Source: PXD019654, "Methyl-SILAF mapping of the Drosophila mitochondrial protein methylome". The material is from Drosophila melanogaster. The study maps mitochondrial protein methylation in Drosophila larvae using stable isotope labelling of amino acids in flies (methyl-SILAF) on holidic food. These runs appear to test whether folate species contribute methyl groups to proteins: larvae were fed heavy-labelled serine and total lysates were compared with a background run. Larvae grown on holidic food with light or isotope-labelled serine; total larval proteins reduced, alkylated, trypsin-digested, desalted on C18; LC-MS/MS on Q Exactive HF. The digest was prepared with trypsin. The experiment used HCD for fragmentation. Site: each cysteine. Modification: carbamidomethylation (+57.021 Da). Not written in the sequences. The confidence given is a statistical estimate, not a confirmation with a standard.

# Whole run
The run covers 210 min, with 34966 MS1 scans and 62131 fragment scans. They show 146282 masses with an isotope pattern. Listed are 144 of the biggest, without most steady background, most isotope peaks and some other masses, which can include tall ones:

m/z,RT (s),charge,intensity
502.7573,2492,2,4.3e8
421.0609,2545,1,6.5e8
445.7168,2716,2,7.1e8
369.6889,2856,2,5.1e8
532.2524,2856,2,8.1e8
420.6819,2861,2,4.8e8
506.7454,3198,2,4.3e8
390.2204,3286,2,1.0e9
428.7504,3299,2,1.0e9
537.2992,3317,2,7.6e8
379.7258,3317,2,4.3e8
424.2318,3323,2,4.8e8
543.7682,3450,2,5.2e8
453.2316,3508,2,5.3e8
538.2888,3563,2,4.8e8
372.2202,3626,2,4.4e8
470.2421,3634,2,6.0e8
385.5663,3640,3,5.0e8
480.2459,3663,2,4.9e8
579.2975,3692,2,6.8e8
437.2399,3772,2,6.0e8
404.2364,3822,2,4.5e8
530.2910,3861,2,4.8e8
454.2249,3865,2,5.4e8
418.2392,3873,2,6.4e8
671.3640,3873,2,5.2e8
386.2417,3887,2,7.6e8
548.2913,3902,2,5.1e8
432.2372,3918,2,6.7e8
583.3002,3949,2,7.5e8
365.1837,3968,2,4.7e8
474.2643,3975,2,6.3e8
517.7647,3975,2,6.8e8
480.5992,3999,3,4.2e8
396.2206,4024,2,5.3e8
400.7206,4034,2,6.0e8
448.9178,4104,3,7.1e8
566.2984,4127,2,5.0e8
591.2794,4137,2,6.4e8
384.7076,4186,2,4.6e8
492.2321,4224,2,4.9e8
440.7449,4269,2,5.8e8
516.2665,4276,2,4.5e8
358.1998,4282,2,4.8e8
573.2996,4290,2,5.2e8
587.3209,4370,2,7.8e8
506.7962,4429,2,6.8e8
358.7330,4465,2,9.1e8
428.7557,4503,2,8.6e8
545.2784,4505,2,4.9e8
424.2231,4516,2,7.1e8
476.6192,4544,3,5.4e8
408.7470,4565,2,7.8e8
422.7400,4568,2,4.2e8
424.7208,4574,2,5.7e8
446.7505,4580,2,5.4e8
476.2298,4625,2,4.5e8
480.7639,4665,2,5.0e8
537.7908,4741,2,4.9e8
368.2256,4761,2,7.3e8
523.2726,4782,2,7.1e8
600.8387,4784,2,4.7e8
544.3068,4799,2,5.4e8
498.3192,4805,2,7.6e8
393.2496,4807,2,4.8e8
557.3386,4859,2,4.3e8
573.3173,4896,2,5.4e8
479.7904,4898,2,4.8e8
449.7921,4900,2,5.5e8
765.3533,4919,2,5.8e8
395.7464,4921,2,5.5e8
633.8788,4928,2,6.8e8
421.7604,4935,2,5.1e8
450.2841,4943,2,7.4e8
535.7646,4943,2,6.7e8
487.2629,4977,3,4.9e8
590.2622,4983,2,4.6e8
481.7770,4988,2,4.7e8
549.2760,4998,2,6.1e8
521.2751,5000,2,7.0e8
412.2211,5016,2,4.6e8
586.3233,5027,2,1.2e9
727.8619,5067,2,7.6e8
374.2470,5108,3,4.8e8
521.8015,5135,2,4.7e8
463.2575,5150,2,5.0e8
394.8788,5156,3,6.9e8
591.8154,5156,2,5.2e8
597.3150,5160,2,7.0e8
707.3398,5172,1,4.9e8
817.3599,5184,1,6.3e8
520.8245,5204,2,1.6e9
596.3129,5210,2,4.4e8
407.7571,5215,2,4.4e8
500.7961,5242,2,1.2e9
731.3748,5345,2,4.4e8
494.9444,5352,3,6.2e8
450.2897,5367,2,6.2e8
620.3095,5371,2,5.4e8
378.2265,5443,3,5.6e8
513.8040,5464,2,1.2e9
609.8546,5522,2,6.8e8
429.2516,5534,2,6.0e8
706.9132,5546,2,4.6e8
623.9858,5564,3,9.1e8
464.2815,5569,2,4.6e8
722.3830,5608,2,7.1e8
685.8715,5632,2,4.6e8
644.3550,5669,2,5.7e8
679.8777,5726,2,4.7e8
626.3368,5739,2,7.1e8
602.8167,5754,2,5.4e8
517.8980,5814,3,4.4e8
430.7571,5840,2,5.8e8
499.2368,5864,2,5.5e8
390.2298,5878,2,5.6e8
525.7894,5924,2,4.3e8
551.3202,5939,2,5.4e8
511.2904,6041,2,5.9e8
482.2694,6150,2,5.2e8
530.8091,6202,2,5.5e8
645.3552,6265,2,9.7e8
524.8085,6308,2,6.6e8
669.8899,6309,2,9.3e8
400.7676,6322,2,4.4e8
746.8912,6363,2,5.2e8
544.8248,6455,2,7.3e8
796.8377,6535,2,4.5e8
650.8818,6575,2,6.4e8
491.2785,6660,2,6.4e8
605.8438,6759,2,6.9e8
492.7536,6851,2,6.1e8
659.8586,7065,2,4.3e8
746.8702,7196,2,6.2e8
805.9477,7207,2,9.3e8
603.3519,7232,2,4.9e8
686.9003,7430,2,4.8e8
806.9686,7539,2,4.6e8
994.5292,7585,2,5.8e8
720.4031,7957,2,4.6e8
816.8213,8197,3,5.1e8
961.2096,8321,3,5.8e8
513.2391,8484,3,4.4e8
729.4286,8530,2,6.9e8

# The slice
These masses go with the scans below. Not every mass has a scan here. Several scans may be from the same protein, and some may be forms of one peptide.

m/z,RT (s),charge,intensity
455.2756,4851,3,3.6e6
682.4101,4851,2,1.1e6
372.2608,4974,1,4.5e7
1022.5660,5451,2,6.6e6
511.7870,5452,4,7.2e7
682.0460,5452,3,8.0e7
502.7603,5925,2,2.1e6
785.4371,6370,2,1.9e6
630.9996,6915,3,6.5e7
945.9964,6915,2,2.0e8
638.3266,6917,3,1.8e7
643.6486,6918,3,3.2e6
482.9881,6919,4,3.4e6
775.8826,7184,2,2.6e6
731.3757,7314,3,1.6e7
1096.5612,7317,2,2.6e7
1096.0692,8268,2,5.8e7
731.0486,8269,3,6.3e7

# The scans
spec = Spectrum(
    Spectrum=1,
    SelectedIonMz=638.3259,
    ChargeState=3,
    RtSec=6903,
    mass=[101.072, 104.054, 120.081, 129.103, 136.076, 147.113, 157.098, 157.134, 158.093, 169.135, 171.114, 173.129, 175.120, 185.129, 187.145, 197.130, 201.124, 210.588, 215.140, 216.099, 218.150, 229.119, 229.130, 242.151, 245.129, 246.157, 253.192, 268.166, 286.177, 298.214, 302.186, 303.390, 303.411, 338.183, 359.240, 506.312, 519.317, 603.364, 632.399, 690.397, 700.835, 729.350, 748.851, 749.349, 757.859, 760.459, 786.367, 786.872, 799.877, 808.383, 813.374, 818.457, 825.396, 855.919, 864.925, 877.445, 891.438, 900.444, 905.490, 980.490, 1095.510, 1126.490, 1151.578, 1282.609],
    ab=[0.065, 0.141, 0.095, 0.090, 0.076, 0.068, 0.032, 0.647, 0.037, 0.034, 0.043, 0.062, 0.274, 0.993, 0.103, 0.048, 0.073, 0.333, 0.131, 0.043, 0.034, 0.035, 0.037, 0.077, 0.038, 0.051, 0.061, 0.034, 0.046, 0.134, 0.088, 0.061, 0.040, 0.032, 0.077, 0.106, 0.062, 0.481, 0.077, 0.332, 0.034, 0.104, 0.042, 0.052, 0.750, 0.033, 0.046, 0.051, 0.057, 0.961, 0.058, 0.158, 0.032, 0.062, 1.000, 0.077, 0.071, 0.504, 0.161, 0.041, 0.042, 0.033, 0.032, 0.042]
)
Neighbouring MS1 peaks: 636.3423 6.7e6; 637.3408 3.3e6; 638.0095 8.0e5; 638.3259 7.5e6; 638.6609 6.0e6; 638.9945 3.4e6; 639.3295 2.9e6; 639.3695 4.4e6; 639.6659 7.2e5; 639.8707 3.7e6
Marked peaks: 175.120 y1 | 246.157 y2 | 359.240 y3 | 506.312 y4 | 603.364 y5 | 302.186 y5++ | 690.397 y6 | 818.457 y7 | 905.490 y8 | 700.835 y12++ | 729.350 y13++ | 757.859 y14++ | 808.383 y15++ | 864.925 y16++ | 900.444 y17++ | 185.129 b2 | 298.214 b3 | 877.445 b9 | 1095.510 b11 | 158.093 y1-NH3 | 229.130 y2-NH3 | 748.851 y14-H2O++ | 749.349 y14-NH3++ | 799.877 y15-NH3++ | 855.919 y16-H2O++ | 891.438 y17-H2O++ | 157.134 a2 | 129.103 int(GV-CO) | 157.098 int(GV) | 187.145 int(LT-CO) | 197.130 int(LT-H2O) | 215.140 int(LT) | 216.099 int(SQ) | 245.129 int(PF) | 268.166 int(ALT-H2O) | 286.177 int(ALT) | 101.072 Imm-Q | 104.054 Imm-M | 120.081 Imm-F
Leading candidate: IALTGGVENMSQSPFIAR + a sodium ion in place of a proton (+21.982 Da) (site open) - highly likely
Protein: HL08109p (Acaa, Q9VL70)

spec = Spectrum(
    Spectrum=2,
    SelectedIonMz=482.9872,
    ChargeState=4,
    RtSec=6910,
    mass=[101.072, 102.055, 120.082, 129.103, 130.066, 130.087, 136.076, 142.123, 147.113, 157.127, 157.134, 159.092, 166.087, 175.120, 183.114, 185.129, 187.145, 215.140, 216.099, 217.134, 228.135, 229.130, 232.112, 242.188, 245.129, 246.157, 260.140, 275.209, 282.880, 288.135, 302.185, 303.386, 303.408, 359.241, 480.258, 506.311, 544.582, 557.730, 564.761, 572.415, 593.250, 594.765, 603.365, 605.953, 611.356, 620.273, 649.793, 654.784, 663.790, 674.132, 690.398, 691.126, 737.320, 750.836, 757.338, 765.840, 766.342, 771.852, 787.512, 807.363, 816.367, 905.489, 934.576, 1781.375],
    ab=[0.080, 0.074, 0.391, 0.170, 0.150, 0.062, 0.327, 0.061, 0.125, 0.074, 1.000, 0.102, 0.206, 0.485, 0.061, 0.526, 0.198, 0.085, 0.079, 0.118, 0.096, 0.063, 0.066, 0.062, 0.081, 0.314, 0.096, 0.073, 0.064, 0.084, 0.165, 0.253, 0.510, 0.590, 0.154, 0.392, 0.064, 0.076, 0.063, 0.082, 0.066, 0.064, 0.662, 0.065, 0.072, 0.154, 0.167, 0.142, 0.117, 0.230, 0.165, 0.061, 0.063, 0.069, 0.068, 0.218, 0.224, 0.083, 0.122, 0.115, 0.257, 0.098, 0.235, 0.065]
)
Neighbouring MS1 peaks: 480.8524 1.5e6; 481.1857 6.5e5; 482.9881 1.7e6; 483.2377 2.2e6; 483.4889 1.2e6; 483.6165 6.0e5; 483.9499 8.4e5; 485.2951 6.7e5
Against scan 1, the neutral mass is about 15.96 Da heavier. The peaks in common include that scan's y1, y2, y3, y4, y5, y5++, y6 and y8. Shifted by that mass, divided by the ion's charge: that scan's y14++ to 765.840, y15++ to 816.367.
Marked peaks: 175.120 y1 | 246.157 y2 | 359.241 y3 | 506.311 y4 | 603.365 y5 | 302.185 y5++ | 690.398 y6 | 905.489 y8 | 765.840 y14++ | 816.367 y15++ | 185.129 b2 | 229.130 y2-NH3 | 807.363 y15-H2O++ | 157.134 a2 | 187.145 int(LT-CO) | 215.140 int(LT) | 216.099 int(SQ) | 217.134 int(PF-CO) | 245.129 int(PF) | 101.072 Imm-Q | 120.082 Imm-F | 766.342 y14++ 13C
Leading candidate: IALTGGVENMSQSPFIAR, carrying a calcium ion in place of two protons (+37.947 Da) at an undetermined site - highly likely
Protein: HL08109p (Acaa, Q9VL70)

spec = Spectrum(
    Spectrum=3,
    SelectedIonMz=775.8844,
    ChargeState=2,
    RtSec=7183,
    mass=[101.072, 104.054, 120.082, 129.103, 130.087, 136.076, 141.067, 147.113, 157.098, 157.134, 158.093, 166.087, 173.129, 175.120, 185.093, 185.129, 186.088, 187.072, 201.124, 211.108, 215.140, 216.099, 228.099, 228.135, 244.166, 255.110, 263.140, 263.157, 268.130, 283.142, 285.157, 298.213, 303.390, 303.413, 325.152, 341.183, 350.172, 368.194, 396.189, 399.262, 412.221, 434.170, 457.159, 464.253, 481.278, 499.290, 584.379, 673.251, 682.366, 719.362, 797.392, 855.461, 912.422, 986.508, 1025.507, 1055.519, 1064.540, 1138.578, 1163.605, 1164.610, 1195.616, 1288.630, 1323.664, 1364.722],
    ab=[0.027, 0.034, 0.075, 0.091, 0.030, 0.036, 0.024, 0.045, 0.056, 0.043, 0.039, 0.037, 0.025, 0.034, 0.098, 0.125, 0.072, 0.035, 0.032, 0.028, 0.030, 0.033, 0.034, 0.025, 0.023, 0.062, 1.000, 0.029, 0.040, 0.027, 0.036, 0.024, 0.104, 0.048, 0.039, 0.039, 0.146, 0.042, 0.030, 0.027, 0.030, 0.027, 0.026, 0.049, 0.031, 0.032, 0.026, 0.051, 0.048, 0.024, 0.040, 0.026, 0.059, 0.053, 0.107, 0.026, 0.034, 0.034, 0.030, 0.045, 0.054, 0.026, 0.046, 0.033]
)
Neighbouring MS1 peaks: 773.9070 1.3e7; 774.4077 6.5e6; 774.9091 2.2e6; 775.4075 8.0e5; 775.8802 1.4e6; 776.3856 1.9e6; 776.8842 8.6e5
Marked peaks: 166.087 y1 | 263.140 y2 | 350.172 y3 | 185.129 b2 | 298.213 b3 | 399.262 b4 | 855.461 b9 | 986.508 b10 | 1288.630 b13 | 1055.519 b11-H2O | 157.134 a2 | 129.103 int(GV-CO) | 157.098 int(GV) | 185.093 int(SP) | 215.140 int(LT) | 216.099 int(SQ) | 434.170 int(MSQS) | 101.072 Imm-Q | 104.054 Imm-M | 120.082 Imm-F
Leading candidate: IALTGGVENMSQSPF - almost certain
Protein: HL08109p (Acaa, Q9VL70)

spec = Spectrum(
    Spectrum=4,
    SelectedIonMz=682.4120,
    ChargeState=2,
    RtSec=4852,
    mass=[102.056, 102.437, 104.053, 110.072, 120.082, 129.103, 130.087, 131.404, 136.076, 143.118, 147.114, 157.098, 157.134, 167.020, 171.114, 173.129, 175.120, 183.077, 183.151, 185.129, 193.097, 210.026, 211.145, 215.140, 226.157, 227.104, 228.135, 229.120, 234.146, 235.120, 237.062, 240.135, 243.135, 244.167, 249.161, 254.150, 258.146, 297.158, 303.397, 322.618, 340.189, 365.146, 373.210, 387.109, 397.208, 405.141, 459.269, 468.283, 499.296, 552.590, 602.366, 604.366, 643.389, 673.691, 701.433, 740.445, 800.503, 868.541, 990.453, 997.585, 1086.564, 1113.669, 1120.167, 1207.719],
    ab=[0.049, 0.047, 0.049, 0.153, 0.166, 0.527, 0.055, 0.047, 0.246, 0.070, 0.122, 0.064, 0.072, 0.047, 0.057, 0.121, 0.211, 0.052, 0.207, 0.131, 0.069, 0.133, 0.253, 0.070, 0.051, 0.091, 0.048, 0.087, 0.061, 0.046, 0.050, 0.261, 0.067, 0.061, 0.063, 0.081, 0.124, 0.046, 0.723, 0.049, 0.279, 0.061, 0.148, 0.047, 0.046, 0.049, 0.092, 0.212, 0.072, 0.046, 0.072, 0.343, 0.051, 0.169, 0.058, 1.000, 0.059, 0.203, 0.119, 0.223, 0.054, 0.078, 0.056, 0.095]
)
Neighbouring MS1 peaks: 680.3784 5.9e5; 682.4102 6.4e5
Marked peaks: 175.120 y1 | 459.269 y4 | 643.389 y6 | 740.445 y7 | 868.541 y8 | 997.585 y9 | 499.296 y9++ | 1207.719 y11 | 604.366 y11++ | 157.098 b2 | 254.150 b3 | 129.103 a2 | 226.157 a3 | 340.189 int(PIE) | 468.283 int(PIEK) | 102.056 Imm-E
Leading candidate: GVPIEKPALGINR - almost certain
Protein: HL08109p (Acaa, Q9VL70)

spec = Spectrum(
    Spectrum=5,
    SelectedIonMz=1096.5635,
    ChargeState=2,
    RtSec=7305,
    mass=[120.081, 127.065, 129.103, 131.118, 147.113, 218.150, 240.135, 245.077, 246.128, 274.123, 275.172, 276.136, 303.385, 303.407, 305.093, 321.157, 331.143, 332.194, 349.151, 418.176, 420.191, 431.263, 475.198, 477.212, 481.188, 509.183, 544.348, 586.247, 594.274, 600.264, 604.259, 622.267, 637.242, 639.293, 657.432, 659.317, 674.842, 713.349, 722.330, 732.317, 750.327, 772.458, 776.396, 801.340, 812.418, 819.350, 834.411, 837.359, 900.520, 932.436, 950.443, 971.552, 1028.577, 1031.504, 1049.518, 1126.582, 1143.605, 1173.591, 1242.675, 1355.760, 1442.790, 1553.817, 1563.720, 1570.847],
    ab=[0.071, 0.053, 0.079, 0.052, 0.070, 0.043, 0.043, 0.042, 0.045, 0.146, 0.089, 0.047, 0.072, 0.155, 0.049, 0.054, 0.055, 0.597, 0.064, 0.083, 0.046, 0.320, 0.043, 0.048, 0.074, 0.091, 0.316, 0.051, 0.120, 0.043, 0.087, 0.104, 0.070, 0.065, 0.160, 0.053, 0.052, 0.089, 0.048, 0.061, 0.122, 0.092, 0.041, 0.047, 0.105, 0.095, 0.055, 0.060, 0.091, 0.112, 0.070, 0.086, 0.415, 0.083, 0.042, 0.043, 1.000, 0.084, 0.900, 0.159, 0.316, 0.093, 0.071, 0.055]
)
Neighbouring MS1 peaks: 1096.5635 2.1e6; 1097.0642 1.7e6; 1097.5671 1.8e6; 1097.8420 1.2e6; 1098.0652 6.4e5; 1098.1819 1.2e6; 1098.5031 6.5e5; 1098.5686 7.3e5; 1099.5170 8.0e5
Marked peaks: 147.113 y1 | 218.150 y2 | 275.172 y3 | 332.194 y4 | 431.263 y5 | 544.348 y6 | 657.432 y7 | 772.458 y8 | 900.520 y9 | 971.552 y10 | 1028.577 y11 | 1143.605 y12 | 1242.675 y13 | 1355.760 y14 | 1442.790 y15 | 1570.847 y16 | 274.123 b2 | 331.143 b3 | 418.176 b4 | 475.198 b5 | 622.267 b6 | 750.327 b7 | 837.359 b8 | 950.443 b9 | 1049.518 b10 | 129.103 y1-H2O | 1126.582 y12-NH3 | 1553.817 y16-NH3 | 604.259 b6-H2O | 732.317 b7-H2O | 819.350 b8-H2O | 932.436 b9-H2O | 1031.504 b10-H2O | 246.128 a2 | 594.274 a6 | 722.330 a7 | 276.136 int(FQ) | 305.093 int(CGS) | 349.151 int(GSGF) | 420.191 int(SGFQ) | 120.081 Imm-F
Leading candidate: LCGSGFQSIVN[Deamidated]GAQDILVGGAK - almost certain
Protein: HL08109p (Acaa, Q9VL70)

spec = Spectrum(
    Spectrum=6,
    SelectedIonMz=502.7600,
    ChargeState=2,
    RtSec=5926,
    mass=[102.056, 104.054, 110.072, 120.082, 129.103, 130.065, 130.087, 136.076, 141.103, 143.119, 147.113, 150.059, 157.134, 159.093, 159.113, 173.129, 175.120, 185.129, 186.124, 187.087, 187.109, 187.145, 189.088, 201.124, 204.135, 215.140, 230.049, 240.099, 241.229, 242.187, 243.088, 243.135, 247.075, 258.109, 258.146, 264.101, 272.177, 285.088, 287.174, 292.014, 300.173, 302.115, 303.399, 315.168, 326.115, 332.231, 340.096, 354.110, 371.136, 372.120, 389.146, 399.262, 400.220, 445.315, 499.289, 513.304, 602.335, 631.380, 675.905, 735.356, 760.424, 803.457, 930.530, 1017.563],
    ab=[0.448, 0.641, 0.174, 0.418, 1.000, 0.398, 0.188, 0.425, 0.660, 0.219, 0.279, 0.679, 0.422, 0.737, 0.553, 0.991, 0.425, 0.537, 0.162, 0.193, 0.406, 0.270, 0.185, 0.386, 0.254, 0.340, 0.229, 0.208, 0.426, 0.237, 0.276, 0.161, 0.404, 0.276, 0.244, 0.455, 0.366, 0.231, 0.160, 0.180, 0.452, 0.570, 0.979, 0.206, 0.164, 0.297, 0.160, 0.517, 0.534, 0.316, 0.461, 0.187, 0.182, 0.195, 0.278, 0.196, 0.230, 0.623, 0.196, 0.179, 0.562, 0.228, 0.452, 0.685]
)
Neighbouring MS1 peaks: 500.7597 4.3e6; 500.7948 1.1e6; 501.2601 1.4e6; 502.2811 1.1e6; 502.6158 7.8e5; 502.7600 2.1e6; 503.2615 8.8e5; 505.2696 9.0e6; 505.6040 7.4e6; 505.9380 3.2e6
Marked peaks: 150.059 y1 | 264.101 y2 | 185.129 b2 | 399.262 b4 | 513.304 b6 | 247.075 y2-NH3 | 157.134 a2 | 102.056 Imm-E | 104.054 Imm-M
Leading candidate: IALTGGVENM - highly likely
Protein: HL08109p (Acaa, Q9VL70)

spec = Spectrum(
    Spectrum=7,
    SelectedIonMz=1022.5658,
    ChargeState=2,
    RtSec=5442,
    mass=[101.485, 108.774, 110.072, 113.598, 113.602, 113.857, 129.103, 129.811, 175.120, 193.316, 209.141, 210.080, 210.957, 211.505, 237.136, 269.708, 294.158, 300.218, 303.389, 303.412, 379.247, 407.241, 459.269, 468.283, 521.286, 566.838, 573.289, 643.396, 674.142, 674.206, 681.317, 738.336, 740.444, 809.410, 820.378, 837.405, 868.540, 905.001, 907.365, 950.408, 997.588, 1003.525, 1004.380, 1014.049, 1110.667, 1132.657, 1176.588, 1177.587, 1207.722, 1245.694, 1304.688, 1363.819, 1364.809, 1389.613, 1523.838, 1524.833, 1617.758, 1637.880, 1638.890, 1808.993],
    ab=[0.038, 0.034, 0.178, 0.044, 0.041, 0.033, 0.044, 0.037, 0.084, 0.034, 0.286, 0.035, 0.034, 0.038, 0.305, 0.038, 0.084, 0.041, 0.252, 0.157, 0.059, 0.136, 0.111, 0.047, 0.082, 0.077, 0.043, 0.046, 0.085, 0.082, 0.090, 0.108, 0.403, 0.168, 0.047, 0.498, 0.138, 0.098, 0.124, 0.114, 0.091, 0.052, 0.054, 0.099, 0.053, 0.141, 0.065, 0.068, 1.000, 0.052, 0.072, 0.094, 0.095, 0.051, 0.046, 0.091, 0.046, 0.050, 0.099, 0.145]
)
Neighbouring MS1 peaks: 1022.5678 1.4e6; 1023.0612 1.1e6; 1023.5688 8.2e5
Compared with scan 4, the neutral mass is about 680.31 Da heavier. Recurring here: that scan's y1, y4, y6, y7, y8, y9 and y11. Shifted by that mass: that scan's b2 to 837.405 (b8 here).
Marked peaks: 175.120 y1 | 459.269 y4 | 643.396 y6 | 740.444 y7 | 868.540 y8 | 997.588 y9 | 1110.667 y10 | 1207.722 y11 | 1363.819 y13 | 1523.838 y14 | 1637.880 y15 | 237.136 b2 | 294.158 b3 | 407.241 b4 | 521.286 b5 | 681.317 b6 | 738.336 b7 | 837.405 b8 | 1176.588 b11 | 1304.688 b12 | 820.378 b8-NH3 | 209.141 a2 | 379.247 a4 | 809.410 a8 | 1014.049 p-NH3++ | 468.283 int(PIEK) | 110.072 Imm-H | 1177.587 b11 13C
Leading candidate: HVGLNCGVPIEKPALGINR - almost certain
Protein: HL08109p (Acaa, Q9VL70)

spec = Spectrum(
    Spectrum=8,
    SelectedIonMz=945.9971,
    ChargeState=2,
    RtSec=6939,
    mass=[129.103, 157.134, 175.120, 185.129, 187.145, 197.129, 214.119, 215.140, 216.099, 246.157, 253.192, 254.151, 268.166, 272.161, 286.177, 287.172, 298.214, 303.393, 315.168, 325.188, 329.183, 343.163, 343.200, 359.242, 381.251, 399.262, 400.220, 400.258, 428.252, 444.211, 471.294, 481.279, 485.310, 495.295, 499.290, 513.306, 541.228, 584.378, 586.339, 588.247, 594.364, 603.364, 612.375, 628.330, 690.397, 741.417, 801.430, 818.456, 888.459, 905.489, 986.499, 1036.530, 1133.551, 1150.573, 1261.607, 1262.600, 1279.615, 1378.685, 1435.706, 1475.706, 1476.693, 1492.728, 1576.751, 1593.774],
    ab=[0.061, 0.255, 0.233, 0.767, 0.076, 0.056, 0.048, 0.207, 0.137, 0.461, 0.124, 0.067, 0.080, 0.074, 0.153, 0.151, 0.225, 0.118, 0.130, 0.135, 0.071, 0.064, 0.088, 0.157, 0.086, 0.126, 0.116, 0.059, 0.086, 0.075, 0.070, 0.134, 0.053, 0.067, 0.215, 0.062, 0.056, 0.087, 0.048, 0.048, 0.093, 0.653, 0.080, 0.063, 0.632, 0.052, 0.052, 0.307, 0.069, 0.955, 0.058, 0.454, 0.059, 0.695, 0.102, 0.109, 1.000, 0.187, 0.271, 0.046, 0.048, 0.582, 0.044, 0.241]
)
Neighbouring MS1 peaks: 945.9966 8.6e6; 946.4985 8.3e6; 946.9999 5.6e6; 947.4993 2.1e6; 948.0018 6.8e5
Against scan 1, the neutral mass is about 21.98 Da lighter. The peaks in common include that scan's b3, y1, y2, y3, y5, y6, y7 and y8.
Marked peaks: 175.120 y1 | 246.157 y2 | 359.242 y3 | 603.364 y5 | 690.397 y6 | 818.456 y7 | 905.489 y8 | 1036.530 y9 | 1150.573 y10 | 1279.615 y11 | 1378.685 y12 | 1435.706 y13 | 1492.728 y14 | 1593.774 y15 | 185.129 b2 | 298.214 b3 | 399.262 b4 | 513.306 b6 | 612.375 b7 | 741.417 b8 | 986.499 b10 | 586.339 y5-NH3 | 801.430 y7-NH3 | 888.459 y8-NH3 | 1133.551 y10-NH3 | 1261.607 y11-H2O | 1262.600 y11-NH3 | 1475.706 y14-NH3 | 1576.751 y15-NH3 | 381.251 b4-H2O | 495.295 b6-H2O | 594.364 b7-H2O | 157.134 a2 | 485.310 a6 | 584.378 a7 | 187.145 int(LT-CO) | 197.129 int(LT-H2O) | 214.119 int(GGV) | 215.140 int(LT) | 216.099 int(SQ) | 254.151 int(LTG-H2O) | 268.166 int(ALT-H2O) | 272.161 int(LTG) | 286.177 int(ALT) | 315.168 int(TGGV) | 329.183 int(LTGG) | 343.163 int(VEN) | 343.200 int(ALTG)
Leading candidate: IALTGGVENMSQSPFIAR - almost certain
Protein: HL08109p (Acaa, Q9VL70)

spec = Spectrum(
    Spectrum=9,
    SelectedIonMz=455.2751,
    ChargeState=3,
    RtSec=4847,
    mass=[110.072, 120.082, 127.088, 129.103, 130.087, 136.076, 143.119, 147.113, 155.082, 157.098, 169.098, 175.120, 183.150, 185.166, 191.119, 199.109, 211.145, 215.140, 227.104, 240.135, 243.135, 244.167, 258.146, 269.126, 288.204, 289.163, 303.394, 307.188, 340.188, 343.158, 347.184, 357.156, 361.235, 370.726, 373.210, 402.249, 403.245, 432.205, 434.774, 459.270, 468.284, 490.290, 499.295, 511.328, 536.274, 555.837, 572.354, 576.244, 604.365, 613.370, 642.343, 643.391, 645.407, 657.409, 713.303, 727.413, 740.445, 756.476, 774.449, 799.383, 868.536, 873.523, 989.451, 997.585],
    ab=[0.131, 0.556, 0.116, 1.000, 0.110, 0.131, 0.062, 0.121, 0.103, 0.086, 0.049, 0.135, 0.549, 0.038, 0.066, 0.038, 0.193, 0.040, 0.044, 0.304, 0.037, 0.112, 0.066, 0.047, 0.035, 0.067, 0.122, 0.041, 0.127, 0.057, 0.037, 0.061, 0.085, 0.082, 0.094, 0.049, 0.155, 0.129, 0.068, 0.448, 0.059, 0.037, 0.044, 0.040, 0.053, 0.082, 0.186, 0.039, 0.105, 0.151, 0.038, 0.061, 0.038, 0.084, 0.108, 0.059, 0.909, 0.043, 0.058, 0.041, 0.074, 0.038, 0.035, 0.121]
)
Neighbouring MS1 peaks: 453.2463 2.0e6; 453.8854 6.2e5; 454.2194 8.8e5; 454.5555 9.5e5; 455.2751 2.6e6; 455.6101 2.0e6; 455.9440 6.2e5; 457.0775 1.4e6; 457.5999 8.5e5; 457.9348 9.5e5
Same neutral mass as scan 4, in a different charge state and at about the same time. The peaks in common include scan 4's y1, y4, y6, y7, y8, y9, y9++ and y11++.
Marked peaks: 175.120 y1 | 289.163 y2 | 402.249 y3 | 459.270 y4 | 572.354 y5 | 643.391 y6 | 740.445 y7 | 370.726 y7++ | 868.536 y8 | 434.774 y8++ | 997.585 y9 | 499.295 y9++ | 555.837 y10++ | 604.365 y11++ | 403.245 y11+++ | 157.098 b2 | 490.290 y9-H2O++ | 774.449 b8-H2O | 129.103 a2 | 169.098 int(PA) | 183.150 int(PI-CO) | 211.145 int(PI) | 215.140 int(IE-CO) | 240.135 int(EK-H2O) | 243.135 int(IE) | 258.146 int(EK) | 340.188 int(PIE) | 468.284 int(PIEK)
Leading candidate: GVPIEKPALGINR - almost certain
Protein: HL08109p (Acaa, Q9VL70)

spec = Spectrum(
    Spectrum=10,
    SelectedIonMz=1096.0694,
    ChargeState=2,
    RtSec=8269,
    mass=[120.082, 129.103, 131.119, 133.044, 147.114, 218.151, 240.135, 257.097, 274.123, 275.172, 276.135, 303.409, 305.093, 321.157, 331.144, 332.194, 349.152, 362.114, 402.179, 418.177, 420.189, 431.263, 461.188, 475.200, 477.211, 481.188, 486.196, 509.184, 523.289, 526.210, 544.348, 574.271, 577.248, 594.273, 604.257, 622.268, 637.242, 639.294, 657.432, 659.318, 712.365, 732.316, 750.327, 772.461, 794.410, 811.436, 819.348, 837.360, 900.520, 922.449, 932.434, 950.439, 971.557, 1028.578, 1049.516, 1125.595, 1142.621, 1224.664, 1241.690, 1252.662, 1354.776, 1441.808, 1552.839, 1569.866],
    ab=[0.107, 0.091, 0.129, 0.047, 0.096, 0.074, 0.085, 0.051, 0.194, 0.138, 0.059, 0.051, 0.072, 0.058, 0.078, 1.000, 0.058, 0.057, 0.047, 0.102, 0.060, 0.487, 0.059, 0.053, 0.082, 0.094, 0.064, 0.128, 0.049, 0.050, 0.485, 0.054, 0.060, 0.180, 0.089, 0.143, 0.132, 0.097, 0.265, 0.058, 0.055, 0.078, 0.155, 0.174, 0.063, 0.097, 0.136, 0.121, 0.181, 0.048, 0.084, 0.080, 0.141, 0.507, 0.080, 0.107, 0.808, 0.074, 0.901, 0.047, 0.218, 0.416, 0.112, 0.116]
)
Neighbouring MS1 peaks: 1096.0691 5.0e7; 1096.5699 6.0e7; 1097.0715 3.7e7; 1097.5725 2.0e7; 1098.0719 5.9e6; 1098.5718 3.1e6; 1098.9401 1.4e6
Compared with scan 5, this peptide measures about 0.99 Da lighter. The peaks in common include that scan's y4, y5, y6, y7, y8, y9, y10 and y11. Shifted by that mass: scan 5's y12 to 1142.621, y13 to 1241.690, y14 to 1354.776, y15 to 1441.808, y16 to 1569.866.
Marked peaks: 147.114 y1 | 218.151 y2 | 275.172 y3 | 332.194 y4 | 431.263 y5 | 544.348 y6 | 657.432 y7 | 772.461 y8 | 900.520 y9 | 971.557 y10 | 1028.578 y11 | 1142.621 y12 | 1241.690 y13 | 1354.776 y14 | 1441.808 y15 | 1569.866 y16 | 274.123 b2 | 331.144 b3 | 418.177 b4 | 475.200 b5 | 622.268 b6 | 750.327 b7 | 837.360 b8 | 950.439 b9 | 1049.516 b10 | 129.103 y1-H2O | 1125.595 y12-NH3 | 1224.664 y13-NH3 | 1552.839 y16-NH3 | 604.257 b6-H2O | 732.316 b7-H2O | 819.348 b8-H2O | 932.434 b9-H2O | 594.273 a6 | 922.449 a9 | 276.135 int(FQ) | 305.093 int(CGS) | 349.152 int(GSGF) | 362.114 int(CGSG) | 420.189 int(SGFQ) | 120.082 Imm-F | 133.044 Imm-C(cam)
Leading candidate: LCGSGFQSIVNGAQDILVGGAK - almost certain
Protein: HL08109p (Acaa, Q9VL70)

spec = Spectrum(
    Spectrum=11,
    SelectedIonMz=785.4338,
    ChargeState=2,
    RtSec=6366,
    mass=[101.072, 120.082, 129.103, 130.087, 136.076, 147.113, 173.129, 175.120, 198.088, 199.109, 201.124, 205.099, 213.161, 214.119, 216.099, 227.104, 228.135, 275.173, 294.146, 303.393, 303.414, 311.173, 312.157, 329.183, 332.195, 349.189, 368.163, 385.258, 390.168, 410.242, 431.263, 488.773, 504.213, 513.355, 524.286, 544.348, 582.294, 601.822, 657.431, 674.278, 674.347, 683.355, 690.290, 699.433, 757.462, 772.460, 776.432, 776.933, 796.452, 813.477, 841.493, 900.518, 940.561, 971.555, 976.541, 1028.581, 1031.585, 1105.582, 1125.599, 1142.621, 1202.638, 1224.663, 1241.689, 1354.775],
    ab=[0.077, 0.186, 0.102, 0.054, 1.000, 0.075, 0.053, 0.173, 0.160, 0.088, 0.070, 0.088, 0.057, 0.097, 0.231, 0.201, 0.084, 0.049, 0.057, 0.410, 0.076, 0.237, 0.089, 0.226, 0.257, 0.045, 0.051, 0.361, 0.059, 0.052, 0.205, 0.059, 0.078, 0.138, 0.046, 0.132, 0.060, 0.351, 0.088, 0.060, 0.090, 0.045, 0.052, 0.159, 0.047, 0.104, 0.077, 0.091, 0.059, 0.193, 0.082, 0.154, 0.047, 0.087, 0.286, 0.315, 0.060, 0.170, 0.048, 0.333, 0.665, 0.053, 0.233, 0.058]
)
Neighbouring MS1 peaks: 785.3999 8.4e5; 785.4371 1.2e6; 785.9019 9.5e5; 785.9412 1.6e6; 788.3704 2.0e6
Against scan 10, the neutral mass is about 621.27 Da lighter. Recurring here: that scan's y7, y8, y9, y10, y11, y12, y13 and y14.
Marked peaks: 147.113 y1 | 275.173 y3 | 332.195 y4 | 431.263 y5 | 544.348 y6 | 657.431 y7 | 772.460 y8 | 900.518 y9 | 971.555 y10 | 1028.581 y11 | 1142.621 y12 | 1241.689 y13 | 1354.775 y14 | 216.099 b2 | 329.183 b3 | 129.103 y1-H2O | 130.087 y1-NH3 | 201.124 y2-NH3 | 1125.599 y12-NH3 | 1224.663 y13-NH3 | 198.088 b2-H2O | 311.173 b3-H2O | 312.157 b3-NH3 | 410.242 b4-H2O | 524.286 b5-H2O | 582.294 b6-NH3 | 101.072 a1 | 776.432 p-H2O++ | 214.119 int(VGG) | 776.933 p-H2O++ 13C
Leading candidate: QSIVNGAQDILVGGAK - almost certain
Protein: HL08109p (Acaa, Q9VL70)

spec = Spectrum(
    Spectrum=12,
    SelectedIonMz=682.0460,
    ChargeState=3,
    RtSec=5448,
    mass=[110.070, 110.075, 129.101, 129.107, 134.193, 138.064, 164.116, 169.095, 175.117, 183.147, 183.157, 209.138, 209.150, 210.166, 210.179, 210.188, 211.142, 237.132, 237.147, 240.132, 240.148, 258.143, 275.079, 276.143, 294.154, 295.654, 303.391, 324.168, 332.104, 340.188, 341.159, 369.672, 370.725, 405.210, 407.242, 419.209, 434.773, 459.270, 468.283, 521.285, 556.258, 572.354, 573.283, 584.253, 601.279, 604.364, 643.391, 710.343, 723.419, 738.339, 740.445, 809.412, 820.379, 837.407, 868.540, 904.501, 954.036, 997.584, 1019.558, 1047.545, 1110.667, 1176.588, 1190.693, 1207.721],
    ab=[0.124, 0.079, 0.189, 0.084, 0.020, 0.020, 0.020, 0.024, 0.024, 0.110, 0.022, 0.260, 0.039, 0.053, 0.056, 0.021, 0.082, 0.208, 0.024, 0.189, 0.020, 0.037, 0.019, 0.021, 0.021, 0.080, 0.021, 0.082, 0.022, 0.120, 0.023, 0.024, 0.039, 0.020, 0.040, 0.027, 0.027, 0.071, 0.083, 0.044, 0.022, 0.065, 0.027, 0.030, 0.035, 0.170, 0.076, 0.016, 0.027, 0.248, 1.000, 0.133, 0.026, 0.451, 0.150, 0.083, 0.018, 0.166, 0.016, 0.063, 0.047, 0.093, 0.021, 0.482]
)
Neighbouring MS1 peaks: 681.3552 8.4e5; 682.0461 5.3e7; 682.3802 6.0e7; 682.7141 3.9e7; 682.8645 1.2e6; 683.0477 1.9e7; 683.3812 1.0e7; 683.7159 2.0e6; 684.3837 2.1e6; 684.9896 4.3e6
Same neutral mass as scan 7, at another charge and at about the same time. The peaks in common include scan 7's y1, y4, y6, y7, y8, y9, y10 and y11.
Marked peaks: 175.117 y1 | 459.270 y4 | 572.354 y5 | 643.391 y6 | 740.445 y7 | 370.725 y7++ | 868.540 y8 | 434.773 y8++ | 997.584 y9 | 1110.667 y10 | 1207.721 y11 | 604.364 y11++ | 904.501 y17++ | 954.036 y18++ | 237.132 b2 | 294.154 b3 | 407.242 b4 | 521.285 b5 | 341.159 b6++ | 738.339 b7 | 369.672 b7++ | 837.407 b8 | 419.209 b8++ | 1047.545 b10 | 1176.588 b11 | 723.419 y7-NH3 | 1190.693 y11-NH3 | 276.143 b3-H2O | 820.379 b8-NH3 | 209.138 a2 | 710.343 a7 | 809.412 a8 | 332.104 int(NCG) | 340.188 int(PIE) | 468.283 int(PIEK) | 110.070 Imm-H
Leading candidate: HVGLNCGVPIEKPALGINR - almost certain
Protein: HL08109p (Acaa, Q9VL70)

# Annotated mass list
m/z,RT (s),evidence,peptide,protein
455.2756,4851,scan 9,GVPIEKPALGINR,Acaa
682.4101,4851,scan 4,GVPIEKPALGINR,Acaa
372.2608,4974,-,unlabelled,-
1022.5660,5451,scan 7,HVGLNCGVPIEKPALGINR,Acaa
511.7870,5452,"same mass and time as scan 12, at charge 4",HVGLNCGVPIEKPALGINR,Acaa
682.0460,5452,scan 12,HVGLNCGVPIEKPALGINR,Acaa
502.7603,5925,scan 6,IALTGGVENM,Acaa
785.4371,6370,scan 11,QSIVNGAQDILVGGAK,Acaa
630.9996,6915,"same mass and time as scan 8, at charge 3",IALTGGVENMSQSPFIAR,Acaa
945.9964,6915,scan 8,IALTGGVENMSQSPFIAR,Acaa
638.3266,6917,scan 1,"IALTGGVENMSQSPFIAR and a sodium ion in place of a proton (+21.982 Da), position not fixed by the fragments",Acaa
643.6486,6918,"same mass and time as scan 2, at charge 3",IALTGGVENMSQSPFIAR with a calcium ion in place of two protons (+37.947 Da); the site is not settled,Acaa
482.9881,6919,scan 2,"IALTGGVENMSQSPFIAR and a calcium ion in place of two protons (+37.947 Da), position not fixed by the fragments",Acaa
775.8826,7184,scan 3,IALTGGVENMSQSPF,Acaa
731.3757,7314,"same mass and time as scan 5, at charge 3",LCGSGFQSIVN[Deamidated]GAQDILVGGAK,Acaa
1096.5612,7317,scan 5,LCGSGFQSIVN[Deamidated]GAQDILVGGAK,Acaa
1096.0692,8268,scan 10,LCGSGFQSIVNGAQDILVGGAK,Acaa
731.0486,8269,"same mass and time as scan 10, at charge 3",LCGSGFQSIVNGAQDILVGGAK,Acaa

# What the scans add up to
- Scans 1, 2, 3, 4, 5, 6, 7, 8, 9, 10, 11 and 12: 7 peptides of HL08109p (Acaa, Q9VL70). These scans cover residues 74-132 of its 398 residues.